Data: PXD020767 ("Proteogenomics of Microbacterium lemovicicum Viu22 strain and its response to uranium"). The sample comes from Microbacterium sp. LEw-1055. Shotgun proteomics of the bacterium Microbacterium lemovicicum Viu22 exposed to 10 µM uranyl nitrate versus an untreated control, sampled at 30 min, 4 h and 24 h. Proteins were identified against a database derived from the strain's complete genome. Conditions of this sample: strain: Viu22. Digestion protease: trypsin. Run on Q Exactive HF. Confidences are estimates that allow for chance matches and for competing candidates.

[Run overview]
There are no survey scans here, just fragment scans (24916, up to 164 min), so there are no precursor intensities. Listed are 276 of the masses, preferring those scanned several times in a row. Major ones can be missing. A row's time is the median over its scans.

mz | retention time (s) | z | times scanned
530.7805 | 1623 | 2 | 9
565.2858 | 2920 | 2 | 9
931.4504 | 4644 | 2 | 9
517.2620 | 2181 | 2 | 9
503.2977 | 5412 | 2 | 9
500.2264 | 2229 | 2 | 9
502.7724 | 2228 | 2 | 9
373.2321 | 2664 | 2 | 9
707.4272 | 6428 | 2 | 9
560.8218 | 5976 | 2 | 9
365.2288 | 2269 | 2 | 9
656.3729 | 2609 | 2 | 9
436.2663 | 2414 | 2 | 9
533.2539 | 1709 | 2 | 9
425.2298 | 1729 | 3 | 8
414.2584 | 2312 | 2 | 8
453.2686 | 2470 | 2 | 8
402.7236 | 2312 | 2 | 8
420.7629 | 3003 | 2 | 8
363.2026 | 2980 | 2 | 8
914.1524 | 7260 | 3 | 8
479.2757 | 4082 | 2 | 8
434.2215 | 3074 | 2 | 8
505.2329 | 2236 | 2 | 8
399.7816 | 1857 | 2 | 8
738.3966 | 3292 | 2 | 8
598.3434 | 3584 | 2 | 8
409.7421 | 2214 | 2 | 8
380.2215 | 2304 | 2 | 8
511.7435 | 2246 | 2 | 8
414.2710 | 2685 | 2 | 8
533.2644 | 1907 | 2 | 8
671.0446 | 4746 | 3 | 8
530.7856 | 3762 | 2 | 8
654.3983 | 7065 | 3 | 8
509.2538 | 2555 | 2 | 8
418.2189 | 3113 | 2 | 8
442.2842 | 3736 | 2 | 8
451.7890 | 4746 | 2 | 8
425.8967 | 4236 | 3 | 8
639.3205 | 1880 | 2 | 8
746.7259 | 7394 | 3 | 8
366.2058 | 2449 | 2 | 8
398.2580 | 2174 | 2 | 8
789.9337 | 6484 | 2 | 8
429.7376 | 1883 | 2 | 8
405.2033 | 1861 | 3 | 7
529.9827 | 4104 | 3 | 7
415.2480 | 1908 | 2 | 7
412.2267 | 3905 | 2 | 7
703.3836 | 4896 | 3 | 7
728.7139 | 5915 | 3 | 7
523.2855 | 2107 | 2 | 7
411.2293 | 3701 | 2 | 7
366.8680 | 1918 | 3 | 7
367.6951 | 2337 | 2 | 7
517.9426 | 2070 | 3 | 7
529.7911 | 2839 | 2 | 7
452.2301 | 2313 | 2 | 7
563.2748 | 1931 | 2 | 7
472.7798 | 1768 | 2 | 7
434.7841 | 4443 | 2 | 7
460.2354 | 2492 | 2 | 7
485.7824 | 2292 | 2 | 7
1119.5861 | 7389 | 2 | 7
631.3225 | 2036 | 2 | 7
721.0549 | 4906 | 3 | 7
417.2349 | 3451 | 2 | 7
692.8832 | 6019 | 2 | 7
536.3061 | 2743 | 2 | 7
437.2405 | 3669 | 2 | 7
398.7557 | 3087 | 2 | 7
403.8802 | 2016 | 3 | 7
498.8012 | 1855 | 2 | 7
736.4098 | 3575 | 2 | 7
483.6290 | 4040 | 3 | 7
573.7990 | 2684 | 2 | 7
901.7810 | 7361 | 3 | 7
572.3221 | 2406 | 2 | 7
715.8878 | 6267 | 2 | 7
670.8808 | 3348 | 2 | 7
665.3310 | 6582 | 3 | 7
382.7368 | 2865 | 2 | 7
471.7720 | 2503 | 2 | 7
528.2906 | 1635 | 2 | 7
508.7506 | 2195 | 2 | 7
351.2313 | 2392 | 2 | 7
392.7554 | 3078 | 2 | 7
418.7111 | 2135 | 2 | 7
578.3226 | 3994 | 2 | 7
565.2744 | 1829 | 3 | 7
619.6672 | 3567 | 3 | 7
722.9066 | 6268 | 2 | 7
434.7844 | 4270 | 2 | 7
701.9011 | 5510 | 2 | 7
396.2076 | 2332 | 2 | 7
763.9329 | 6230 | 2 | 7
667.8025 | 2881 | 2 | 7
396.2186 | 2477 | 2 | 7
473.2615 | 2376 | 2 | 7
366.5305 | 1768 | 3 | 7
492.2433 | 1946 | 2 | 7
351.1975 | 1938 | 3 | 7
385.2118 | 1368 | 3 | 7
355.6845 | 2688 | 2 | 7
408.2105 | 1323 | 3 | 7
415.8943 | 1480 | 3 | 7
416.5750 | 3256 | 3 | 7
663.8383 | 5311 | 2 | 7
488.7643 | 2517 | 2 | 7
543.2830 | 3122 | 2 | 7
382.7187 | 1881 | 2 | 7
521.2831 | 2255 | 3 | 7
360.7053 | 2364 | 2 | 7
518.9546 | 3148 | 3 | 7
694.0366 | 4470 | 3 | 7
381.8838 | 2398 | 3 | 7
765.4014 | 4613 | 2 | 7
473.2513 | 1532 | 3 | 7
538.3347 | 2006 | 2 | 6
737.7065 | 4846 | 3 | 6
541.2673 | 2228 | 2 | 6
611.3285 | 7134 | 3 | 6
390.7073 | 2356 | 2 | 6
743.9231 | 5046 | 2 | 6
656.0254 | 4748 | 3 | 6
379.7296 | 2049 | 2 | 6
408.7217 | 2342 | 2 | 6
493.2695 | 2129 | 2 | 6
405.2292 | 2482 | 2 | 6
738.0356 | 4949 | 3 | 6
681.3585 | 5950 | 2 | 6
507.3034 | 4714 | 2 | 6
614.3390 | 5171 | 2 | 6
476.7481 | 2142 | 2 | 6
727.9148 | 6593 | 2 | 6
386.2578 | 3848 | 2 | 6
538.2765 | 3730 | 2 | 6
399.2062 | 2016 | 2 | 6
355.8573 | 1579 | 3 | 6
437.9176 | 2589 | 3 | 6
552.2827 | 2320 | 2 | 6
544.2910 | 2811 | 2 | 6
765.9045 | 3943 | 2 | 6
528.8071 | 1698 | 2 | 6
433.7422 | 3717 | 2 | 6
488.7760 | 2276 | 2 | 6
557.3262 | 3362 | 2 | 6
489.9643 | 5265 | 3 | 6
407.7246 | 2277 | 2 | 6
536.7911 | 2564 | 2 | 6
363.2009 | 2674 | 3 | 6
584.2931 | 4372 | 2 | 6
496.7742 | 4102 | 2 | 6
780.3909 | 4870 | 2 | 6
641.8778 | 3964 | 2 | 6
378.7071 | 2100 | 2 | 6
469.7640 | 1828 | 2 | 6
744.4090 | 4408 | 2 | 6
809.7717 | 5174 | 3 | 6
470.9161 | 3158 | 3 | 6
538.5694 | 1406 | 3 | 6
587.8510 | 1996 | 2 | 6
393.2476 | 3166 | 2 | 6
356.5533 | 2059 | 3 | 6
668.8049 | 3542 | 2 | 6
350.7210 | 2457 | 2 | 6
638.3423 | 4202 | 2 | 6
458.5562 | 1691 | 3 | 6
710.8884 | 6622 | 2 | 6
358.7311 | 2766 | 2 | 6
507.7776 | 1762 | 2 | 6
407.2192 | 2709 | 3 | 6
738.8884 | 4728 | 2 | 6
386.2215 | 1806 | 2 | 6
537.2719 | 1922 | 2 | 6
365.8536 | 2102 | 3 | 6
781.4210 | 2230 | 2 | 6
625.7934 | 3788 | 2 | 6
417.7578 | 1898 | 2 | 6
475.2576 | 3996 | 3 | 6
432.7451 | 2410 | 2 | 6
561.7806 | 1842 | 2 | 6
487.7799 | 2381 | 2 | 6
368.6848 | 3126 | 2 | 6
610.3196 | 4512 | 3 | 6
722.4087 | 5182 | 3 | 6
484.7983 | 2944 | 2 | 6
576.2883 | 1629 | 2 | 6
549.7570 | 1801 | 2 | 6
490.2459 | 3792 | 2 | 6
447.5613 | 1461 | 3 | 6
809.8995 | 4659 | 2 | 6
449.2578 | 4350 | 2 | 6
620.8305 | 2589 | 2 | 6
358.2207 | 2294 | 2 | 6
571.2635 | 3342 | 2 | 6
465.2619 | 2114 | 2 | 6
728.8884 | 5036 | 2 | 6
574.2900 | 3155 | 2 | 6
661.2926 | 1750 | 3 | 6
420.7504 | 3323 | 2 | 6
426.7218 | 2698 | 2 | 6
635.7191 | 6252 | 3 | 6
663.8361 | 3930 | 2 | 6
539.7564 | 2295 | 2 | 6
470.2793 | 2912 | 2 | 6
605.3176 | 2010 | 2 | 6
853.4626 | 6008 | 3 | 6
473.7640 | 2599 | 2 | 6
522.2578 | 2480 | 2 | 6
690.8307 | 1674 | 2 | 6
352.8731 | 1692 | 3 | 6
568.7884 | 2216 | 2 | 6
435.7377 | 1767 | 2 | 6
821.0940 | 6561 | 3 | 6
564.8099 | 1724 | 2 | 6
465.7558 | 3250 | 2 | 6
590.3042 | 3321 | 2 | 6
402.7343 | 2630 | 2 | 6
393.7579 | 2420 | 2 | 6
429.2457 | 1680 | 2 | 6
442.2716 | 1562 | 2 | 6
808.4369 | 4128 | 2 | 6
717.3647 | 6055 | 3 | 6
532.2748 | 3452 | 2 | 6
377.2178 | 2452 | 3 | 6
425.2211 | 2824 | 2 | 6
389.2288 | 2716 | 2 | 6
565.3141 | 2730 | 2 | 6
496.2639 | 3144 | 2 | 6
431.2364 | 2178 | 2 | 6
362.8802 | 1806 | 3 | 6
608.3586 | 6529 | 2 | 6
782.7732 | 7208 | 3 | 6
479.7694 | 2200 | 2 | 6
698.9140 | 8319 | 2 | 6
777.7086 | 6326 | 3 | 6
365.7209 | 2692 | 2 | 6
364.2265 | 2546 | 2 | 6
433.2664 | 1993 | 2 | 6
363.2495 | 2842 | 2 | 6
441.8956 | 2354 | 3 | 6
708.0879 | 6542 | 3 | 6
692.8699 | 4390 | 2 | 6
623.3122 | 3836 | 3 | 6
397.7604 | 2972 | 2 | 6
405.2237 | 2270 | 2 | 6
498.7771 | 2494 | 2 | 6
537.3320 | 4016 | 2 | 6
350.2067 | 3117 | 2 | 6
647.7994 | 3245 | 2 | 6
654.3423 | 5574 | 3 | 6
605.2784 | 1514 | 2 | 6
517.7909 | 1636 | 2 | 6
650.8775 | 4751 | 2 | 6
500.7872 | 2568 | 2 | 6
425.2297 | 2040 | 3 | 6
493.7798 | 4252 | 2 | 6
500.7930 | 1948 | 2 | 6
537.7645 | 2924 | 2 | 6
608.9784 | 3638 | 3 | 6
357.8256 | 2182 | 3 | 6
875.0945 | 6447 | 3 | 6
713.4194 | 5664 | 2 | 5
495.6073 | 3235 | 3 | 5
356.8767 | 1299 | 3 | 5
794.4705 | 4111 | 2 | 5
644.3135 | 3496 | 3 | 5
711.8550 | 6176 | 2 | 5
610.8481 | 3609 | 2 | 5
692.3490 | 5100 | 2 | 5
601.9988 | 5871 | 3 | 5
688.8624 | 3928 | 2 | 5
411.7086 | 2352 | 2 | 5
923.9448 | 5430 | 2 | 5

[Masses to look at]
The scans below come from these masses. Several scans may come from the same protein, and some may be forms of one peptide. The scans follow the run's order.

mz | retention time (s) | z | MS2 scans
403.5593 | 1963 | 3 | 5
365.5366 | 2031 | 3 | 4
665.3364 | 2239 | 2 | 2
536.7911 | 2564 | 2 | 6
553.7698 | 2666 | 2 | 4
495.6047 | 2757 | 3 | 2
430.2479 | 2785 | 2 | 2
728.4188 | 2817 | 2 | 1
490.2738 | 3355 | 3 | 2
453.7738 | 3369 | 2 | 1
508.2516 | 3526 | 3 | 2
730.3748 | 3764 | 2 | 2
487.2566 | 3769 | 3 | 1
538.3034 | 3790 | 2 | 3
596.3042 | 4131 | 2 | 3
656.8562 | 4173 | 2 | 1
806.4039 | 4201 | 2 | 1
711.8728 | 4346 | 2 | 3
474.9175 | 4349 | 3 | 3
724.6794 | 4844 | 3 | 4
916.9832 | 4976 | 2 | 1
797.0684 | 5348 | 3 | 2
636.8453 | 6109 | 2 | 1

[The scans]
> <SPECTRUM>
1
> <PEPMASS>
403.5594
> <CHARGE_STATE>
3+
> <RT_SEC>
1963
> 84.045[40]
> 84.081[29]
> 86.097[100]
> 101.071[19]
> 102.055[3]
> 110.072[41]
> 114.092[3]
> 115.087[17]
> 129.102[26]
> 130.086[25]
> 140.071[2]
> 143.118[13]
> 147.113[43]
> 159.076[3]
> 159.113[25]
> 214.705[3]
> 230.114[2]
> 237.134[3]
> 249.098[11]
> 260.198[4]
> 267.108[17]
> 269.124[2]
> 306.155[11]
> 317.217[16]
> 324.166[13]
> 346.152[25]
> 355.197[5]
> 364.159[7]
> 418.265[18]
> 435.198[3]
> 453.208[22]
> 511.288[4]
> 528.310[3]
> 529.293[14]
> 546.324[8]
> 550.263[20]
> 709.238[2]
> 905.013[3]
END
Possible sequences:
1) SVHEPLQTGIK (99%)
Assigned peaks:
84.045,imm(E-H2O)
84.081,imm(K-NH3)
86.097,imm(L/I)
101.071,imm(Q)
102.055,imm(E)
110.072,imm(H)
129.102,y(1)-H2O
130.086,y(1)-NH3
147.113,y(1)
159.076,internal TG
159.113,y(3)^2
230.114,internal QT
237.134,internal VH
249.098,internal HE-H2O
260.198,y(2)
267.108,internal HE
306.155,b(3)-H2O
317.217,y(3)
324.166,b(3)
346.152,internal HEP-H2O
364.159,internal HEP
418.265,y(4)
435.198,b(4)-H2O
453.208,b(4)
528.310,y(5)-H2O
529.293,y(5)-NH3
546.324,y(5)
550.263,b(5)

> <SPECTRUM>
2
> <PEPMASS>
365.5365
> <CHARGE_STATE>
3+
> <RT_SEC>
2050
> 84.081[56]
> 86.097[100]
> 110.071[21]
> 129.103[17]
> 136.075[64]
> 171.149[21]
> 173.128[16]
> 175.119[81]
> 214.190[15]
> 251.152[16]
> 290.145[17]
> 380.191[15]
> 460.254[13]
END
Possible sequences:
1) LHELAAAVDR (99%)
Assigned peaks:
86.097,imm(L/I)
110.071,imm(H)
175.119,y(1)
251.152,b(2)
290.145,y(2)
380.191,b(3)
460.254,y(4)

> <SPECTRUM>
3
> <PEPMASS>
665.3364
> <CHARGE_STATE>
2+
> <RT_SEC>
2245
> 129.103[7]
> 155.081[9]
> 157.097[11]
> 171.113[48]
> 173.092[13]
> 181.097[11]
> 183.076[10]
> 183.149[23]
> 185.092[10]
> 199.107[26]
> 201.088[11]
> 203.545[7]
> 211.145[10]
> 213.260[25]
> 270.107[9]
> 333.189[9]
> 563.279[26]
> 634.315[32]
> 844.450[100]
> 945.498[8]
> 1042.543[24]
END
Possible sequences:
1) EASPTPLATEGTR (99%)
Assigned peaks:
157.097,internal SP-CO
171.113,internal PT-CO
173.092,a(2)
181.097,internal PT-H2O
183.076,b(2)-H2O
183.149,internal PL-CO
185.092,internal SP
199.107,internal PT
201.088,b(2)
211.145,internal PL
270.107,b(3)-H2O
333.189,y(3)
563.279,y(5)
634.315,y(6)
844.450,y(8)
945.498,y(9)
1042.543,y(10)

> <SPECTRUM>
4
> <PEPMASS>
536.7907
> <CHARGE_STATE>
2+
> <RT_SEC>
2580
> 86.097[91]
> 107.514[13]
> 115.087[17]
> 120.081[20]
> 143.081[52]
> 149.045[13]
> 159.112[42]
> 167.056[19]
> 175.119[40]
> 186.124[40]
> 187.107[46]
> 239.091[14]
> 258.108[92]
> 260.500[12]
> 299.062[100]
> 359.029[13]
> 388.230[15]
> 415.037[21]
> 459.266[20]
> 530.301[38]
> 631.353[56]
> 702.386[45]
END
Possible sequences:
1) AADLATAAAAAR (99%)
Assigned peaks:
86.097,imm(L/I)
115.087,a(2)
143.081,b(2)
175.119,y(1)
258.108,b(3)
388.230,y(4)
459.266,y(5)
530.301,y(6)
631.353,y(7)
702.386,y(8)

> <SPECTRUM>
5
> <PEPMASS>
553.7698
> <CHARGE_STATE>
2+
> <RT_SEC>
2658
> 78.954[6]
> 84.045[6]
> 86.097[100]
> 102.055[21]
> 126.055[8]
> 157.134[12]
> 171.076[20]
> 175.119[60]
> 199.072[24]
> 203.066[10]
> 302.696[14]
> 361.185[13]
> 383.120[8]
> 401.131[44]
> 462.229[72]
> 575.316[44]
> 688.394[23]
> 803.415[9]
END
Possible sequences:
1) ESSDLLTADR (99%)
Assigned peaks:
84.045,imm(E-H2O)
86.097,imm(L/I)
102.055,a(1)
175.119,y(1)
199.072,b(2)-H2O
203.066,internal SD
361.185,y(3)
401.131,b(4)-H2O
462.229,y(4)
575.316,y(5)
688.394,y(6)
803.415,y(7)

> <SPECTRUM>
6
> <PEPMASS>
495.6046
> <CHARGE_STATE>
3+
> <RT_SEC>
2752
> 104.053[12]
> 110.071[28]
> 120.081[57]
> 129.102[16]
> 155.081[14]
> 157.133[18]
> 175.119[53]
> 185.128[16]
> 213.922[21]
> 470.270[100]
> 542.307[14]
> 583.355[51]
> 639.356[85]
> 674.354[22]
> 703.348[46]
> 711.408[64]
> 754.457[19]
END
Possible sequences:
1) RALELQAPGVM[Oxidation]QR (85%)
Assigned peaks:
104.053,imm(M)
155.081,internal PG
157.133,internal AL-CO
175.119,y(1)
185.128,internal AL
470.270,b(4)
583.355,b(5)
639.356,y(6)-CH4SO
703.348,y(6)
711.408,b(6)

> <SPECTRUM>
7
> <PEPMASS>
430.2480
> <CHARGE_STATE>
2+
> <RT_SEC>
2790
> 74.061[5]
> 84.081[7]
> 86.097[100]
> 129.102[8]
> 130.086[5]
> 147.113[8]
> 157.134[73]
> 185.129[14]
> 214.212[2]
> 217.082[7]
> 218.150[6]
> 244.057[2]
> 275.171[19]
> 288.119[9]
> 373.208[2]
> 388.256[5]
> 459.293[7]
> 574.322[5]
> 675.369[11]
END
Possible sequences:
1) ALTDALGAK (99%)
Assigned peaks:
74.061,imm(T)
84.081,imm(K-NH3)
86.097,imm(L/I)
129.102,y(1)-H2O
130.086,y(1)-NH3
147.113,y(1)
157.134,a(2)
185.129,b(2)
217.082,internal TD
218.150,y(2)
275.171,y(3)
288.119,internal TDA
388.256,y(4)
459.293,y(5)
574.322,y(6)
675.369,y(7)

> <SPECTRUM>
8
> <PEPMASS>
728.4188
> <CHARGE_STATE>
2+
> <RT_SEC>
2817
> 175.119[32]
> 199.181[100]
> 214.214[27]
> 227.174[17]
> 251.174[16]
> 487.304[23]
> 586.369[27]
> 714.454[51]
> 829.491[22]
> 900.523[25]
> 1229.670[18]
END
Possible sequences:
1) LLTNNADKVAQLR (99%)
Assigned peaks:
175.119,y(1)
199.181,a(2)
227.174,b(2)
487.304,y(4)
586.369,y(5)
714.454,y(6)
829.491,y(7)
900.523,y(8)
1229.670,y(11)

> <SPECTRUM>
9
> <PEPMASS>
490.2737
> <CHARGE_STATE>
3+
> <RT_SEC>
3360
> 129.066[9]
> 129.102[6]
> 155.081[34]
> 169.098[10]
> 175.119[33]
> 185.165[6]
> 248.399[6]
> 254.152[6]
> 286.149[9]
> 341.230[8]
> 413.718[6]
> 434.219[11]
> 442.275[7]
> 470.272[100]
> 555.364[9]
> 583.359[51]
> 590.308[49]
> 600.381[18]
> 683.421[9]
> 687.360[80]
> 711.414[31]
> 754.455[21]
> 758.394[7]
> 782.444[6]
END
Relative to scan 6, the neutral mass is about 15.99 Da lighter. Shared peaks include that scan's b(4), b(5), b(6) and y(1). Moved by the same mass: that scan's y(6) to 687.360.
Possible sequences:
1) RALELQAPGVMQR (99%)
Assigned peaks:
155.081,internal PG
169.098,internal AP
175.119,y(1)
254.152,internal PGV
286.149,y(2)-NH3
341.230,b(3)
434.219,y(3)
442.275,a(4)
470.272,b(4)
555.364,a(5)
583.359,b(5)
590.308,y(5)
683.421,a(6)
687.360,y(6)
711.414,b(6)
754.455,a(7)
758.394,y(7)
782.444,b(7)

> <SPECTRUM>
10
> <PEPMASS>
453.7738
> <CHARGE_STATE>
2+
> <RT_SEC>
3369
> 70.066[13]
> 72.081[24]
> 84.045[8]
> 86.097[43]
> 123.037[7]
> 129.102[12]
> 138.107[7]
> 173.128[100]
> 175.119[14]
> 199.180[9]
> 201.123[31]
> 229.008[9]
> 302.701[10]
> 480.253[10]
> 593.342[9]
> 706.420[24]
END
Possible sequences:
1) TVLIAYAR (99%)
Assigned peaks:
72.081,imm(V)
86.097,imm(L/I)
173.128,a(2)
175.119,y(1)
201.123,b(2)
480.253,y(4)
593.342,y(5)
706.420,y(6)

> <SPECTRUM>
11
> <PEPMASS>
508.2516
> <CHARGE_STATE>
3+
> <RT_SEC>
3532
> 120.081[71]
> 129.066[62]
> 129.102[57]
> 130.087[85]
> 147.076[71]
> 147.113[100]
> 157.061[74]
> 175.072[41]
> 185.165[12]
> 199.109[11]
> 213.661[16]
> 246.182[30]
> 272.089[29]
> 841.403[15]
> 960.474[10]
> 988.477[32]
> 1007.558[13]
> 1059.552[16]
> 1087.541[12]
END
Possible sequences:
1) SSDPETLRDEFVK (90%)
Assigned peaks:
120.081,imm(F)
129.102,y(1)-H2O
130.087,y(1)-NH3
147.076,a(2)
147.113,y(1)
157.061,b(2)-H2O
175.072,b(2)
246.182,y(2)
272.089,b(3)-H2O
1007.558,y(8)

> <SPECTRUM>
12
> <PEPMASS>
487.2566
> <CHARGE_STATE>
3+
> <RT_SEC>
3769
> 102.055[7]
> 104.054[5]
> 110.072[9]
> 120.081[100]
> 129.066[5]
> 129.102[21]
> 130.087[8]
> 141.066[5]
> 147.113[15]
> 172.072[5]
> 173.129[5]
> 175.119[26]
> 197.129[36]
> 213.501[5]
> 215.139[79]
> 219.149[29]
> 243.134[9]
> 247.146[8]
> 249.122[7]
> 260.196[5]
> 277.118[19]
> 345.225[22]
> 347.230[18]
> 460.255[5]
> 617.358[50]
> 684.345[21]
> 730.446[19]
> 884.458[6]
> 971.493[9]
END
Possible sequences:
1) VFEISTVSHDGLR (99%)
Assigned peaks:
102.055,imm(E)
110.072,imm(H)
120.081,imm(F)
175.119,y(1)
215.139,internal EI-CO
219.149,a(2)
243.134,internal EI
247.146,b(2)
249.122,internal FE-CO
277.118,internal FE
345.225,y(3)
460.255,y(4)
684.345,y(6)
884.458,y(8)
971.493,y(9)

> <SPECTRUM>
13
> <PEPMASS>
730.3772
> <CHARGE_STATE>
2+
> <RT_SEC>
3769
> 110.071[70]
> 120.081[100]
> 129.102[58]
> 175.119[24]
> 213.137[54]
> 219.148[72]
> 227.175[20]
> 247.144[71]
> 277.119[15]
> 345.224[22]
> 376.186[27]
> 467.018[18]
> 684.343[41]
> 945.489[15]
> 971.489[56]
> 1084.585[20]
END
The same neutral mass as scan 12, in a different charge state and at about the same time. The peaks in common include that scan's b(2), y(1), y(3), y(6) and y(9).
Possible sequences:
1) VFEISTVSHDGLR (90%)
Assigned peaks:
110.071,imm(H)
120.081,imm(F)
175.119,y(1)
219.148,a(2)
247.144,b(2)
277.119,internal FE
345.224,y(3)
376.186,b(3)
684.343,y(6)
971.489,y(9)

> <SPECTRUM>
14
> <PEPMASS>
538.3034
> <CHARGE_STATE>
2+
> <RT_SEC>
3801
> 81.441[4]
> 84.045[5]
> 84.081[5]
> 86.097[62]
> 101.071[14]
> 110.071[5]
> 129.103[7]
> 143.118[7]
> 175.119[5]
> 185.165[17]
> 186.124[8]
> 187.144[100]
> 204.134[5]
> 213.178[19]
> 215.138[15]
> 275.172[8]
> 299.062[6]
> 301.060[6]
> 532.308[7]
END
Possible sequences:
1) TLDTLGSLAGK (90%)
Assigned peaks:
84.081,imm(K-NH3)
86.097,imm(L/I)
129.103,y(1)-H2O
186.124,y(2)-H2O
187.144,a(2)
204.134,y(2)
215.138,b(2)
275.172,y(3)
532.308,y(6)

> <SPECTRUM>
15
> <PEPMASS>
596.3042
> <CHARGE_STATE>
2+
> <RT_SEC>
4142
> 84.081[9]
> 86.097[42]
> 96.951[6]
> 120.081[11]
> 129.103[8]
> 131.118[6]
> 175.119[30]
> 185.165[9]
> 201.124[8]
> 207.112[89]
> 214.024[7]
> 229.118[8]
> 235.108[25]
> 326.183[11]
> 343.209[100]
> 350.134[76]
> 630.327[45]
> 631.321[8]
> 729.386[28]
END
Possible sequences:
1) SFDLVTADPAR (99%)
Assigned peaks:
86.097,imm(L/I)
120.081,imm(F)
175.119,y(1)
201.124,internal VT
207.112,a(2)
229.118,internal DL
235.108,b(2)
326.183,y(3)-NH3
343.209,y(3)
350.134,b(3)
630.327,y(6)
729.386,y(7)

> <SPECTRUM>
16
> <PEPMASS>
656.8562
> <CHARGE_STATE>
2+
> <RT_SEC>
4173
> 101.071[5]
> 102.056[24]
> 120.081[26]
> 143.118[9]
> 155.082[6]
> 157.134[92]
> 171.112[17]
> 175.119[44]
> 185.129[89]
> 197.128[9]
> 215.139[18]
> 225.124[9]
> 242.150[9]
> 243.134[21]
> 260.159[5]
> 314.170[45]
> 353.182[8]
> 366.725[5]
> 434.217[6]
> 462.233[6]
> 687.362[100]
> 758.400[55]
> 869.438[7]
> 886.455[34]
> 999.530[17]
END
Compared with scan 9, the neutral mass is about 156.10 Da lighter. Shared peaks include scan 9's y(1), y(3), y(6) and y(7). Shifted by that mass: scan 9's b(3) to 185.129 (b(2) here), b(4) to 314.170 (b(3) here).
Possible sequences:
1) ALELQAPGVMQR (99%)
Assigned peaks:
101.071,imm(Q)
102.056,imm(E)
155.082,internal PG
157.134,a(2)
175.119,y(1)
185.129,b(2)
215.139,internal LE-CO
225.124,internal LE-H2O
242.150,internal LQ
243.134,internal LE
314.170,b(3)
434.217,y(3)
687.362,y(6)
758.400,y(7)
869.438,y(8)-NH3
886.455,y(8)
999.530,y(9)

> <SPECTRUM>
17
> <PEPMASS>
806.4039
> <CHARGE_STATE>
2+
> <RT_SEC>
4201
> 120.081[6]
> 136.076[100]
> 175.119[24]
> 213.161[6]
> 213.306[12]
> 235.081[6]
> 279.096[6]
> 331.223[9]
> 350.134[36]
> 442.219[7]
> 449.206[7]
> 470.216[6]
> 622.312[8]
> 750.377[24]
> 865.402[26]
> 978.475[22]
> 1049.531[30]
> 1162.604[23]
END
Possible sequences: not identified
A peptide near this m/z would explain some peaks: ADYVLAIDQGTTSTR (2+), giving y(1) 175.119, b(3) 350.134, b(4) 449.206, y(6) 622.312, y(7) 750.377, y(8) 865.402, y(11) 1162.604

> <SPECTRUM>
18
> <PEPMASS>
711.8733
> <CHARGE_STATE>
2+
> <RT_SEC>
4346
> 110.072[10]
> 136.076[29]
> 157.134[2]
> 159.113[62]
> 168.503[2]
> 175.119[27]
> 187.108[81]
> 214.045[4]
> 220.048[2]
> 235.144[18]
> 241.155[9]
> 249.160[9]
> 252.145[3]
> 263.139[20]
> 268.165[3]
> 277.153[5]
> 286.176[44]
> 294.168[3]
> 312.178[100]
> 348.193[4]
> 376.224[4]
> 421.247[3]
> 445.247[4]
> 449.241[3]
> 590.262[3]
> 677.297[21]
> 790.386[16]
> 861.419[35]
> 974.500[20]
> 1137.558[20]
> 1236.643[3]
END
Possible sequences:
1) SVVYLALSYDHR (99%)
Assigned peaks:
110.072,imm(H)
136.076,imm(Y)
159.113,a(2)
175.119,y(1)
187.108,b(2)
235.144,internal VY-CO
249.160,internal YL-CO
263.139,internal VY
268.165,b(3)-H2O
277.153,internal YL
286.176,b(3)
294.168,y(2)-H2O
312.178,y(2)
348.193,internal YLA
376.224,internal VYL
421.247,a(4)
449.241,b(4)
590.262,y(4)
677.297,y(5)
790.386,y(6)
861.419,y(7)
974.500,y(8)
1137.558,y(9)
1236.643,y(10)

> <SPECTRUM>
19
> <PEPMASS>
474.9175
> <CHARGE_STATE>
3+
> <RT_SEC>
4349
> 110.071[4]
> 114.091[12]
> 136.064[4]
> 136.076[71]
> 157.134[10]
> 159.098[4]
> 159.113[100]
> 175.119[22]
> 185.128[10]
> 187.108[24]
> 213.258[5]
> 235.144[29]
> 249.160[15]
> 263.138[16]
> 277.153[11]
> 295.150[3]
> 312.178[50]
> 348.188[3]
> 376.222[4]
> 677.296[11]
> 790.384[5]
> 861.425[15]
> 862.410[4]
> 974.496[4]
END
Same neutral mass as scan 18, at another charge and at about the same time. Recurring here: scan 18's b(2), y(1), y(2), y(5), y(6), y(7) and y(8).
Possible sequences:
1) SVVYLALSYDHR (99%)
Assigned peaks:
110.071,imm(H)
136.076,imm(Y)
157.134,internal LA-CO
159.113,a(2)
175.119,y(1)
185.128,internal LA
187.108,b(2)
235.144,internal VY-CO
249.160,internal YL-CO
263.138,internal VY
277.153,internal YL
295.150,y(2)-NH3
312.178,y(2)
376.222,internal VYL
677.296,y(5)
790.384,y(6)
861.425,y(7)
974.496,y(8)

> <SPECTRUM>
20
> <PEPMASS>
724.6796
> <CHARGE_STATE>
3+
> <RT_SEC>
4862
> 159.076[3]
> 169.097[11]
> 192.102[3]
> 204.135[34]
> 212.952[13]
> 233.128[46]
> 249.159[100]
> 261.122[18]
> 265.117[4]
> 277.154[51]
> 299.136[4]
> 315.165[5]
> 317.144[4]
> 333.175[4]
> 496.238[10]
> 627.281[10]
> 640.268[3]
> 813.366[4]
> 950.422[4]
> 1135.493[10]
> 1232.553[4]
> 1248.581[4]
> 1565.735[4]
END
Possible sequences:
1) YLAPYTGSAIGQHWMYEGK (99%)
Assigned peaks:
159.076,internal TG
169.097,internal AP
204.135,y(2)
233.128,internal PY-CO
249.159,a(2)
261.122,internal PY
265.117,internal YT
277.154,b(2)
315.165,y(3)-H2O
317.144,internal TGSA
333.175,y(3)
496.238,y(4)
627.281,y(5)
813.366,y(6)
950.422,y(7)
1135.493,y(9)
1248.581,y(10)

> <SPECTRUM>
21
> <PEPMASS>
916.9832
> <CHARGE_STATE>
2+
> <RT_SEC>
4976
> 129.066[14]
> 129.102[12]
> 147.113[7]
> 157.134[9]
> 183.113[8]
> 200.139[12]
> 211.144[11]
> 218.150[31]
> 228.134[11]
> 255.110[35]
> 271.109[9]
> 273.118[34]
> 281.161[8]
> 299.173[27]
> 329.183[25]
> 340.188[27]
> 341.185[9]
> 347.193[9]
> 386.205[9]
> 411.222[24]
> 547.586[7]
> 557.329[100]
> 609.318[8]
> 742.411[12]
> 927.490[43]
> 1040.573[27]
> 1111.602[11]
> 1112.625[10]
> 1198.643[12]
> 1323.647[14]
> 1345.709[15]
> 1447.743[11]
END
Possible sequences:
1) GSQITFSALGQNAPLEAK at M+1 (99%)
Assigned peaks:
129.102,y(1)-H2O
147.113,y(1)
200.139,y(2)-H2O
211.144,internal PL
218.150,y(2)
255.110,b(3)-H2O
273.118,b(3)
299.173,internal LGQ
329.183,y(3)-H2O
340.188,internal PLE
347.193,y(3)
386.205,b(4)
411.222,internal APLE
557.329,y(5)
742.411,y(7)
927.490,y(9)
1040.573,y(10)
1111.602,y(11)
1198.643,y(12)
1345.709,y(13)

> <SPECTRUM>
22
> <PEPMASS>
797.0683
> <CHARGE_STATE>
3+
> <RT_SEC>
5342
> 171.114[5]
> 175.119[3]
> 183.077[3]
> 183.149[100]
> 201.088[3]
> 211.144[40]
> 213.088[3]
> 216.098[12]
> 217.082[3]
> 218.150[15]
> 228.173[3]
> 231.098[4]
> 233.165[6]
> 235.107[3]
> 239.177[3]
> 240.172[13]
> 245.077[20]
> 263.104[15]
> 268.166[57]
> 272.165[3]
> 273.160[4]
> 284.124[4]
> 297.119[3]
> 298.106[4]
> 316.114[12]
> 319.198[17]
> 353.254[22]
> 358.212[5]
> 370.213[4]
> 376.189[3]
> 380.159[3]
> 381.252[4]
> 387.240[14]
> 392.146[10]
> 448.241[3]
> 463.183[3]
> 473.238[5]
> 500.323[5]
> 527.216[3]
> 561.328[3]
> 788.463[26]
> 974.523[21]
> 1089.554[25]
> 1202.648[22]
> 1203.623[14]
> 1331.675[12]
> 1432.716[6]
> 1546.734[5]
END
Possible sequences:
1) LGPLFDEANTELDADARIETAK (99%)
Assigned peaks:
171.114,b(2)
183.077,internal EA-H2O
183.149,internal PL-CO
201.088,internal EA
211.144,internal PL
213.088,internal TE-H2O
216.098,internal NT
217.082,internal DE-CO
218.150,y(2)
231.098,internal TE
235.107,internal FD-CO
240.172,a(3)
245.077,internal DE
263.104,internal FD
268.166,b(3)
272.165,y(5)-H2O^2
298.106,internal DEA-H2O
316.114,internal DEA
319.198,y(3)
353.254,a(4)
358.212,internal PLF
376.189,internal LFD
381.252,b(4)
392.146,internal FDE
448.241,y(4)
463.183,internal FDEA
473.238,internal PLFD
561.328,y(5)
788.463,y(7)
974.523,y(9)
1089.554,y(10)
1202.648,y(11)
1331.675,y(12)
1432.716,y(13)

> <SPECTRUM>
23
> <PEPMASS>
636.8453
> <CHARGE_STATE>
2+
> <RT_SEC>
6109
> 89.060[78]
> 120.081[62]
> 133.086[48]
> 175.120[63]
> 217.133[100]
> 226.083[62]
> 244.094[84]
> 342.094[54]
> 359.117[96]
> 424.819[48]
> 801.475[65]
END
Possible sequences:
1) NEDLSLAELLR (90%)
Assigned peaks:
175.120,y(1)
226.083,b(2)-H2O
244.094,b(2)
342.094,b(3)-NH3
359.117,b(3)
801.475,y(7)

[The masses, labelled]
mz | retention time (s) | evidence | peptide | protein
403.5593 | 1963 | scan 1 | SVHEPLQTGIK | atpA
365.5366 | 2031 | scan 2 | LHELAAAVDR | -
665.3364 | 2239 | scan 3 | EASPTPLATEGTR | -
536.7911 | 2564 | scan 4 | AADLATAAAAAR | -
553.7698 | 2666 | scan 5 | ESSDLLTADR | MinD/ParA family protein (A0A2T7WYK9)
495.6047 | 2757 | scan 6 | RALELQAPGVM[Oxidation]QR | atpA
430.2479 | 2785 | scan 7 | ALTDALGAK | -
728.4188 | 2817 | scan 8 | LLTNNADKVAQLR | -
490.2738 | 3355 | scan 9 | RALELQAPGVMQR | atpA
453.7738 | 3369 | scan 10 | TVLIAYAR | -
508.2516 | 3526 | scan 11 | SSDPETLRDEFVK | -
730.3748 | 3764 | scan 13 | VFEISTVSHDGLR | -
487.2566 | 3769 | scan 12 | VFEISTVSHDGLR | -
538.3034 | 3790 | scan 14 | TLDTLGSLAGK | -
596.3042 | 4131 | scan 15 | SFDLVTADPAR | -
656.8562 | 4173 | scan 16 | ALELQAPGVMQR | atpA
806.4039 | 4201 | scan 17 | no label | -
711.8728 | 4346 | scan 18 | SVVYLALSYDHR | -
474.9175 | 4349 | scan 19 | SVVYLALSYDHR | -
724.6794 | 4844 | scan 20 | YLAPYTGSAIGQHWMYEGK | atpA
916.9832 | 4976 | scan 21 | GSQITFSALGQNAPLEAK at M+1 | -
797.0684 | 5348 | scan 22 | LGPLFDEANTELDADARIETAK | -
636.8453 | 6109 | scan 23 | NEDLSLAELLR | -

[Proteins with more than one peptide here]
- Scans 1, 6, 9, 16 and 20: 4 peptides of ATP synthase subunit alpha (atpA, A0A147ESU5, Microbacterium testaceum). These scans cover residues 131-143, 145-155 and 248-266 of its 543 residues.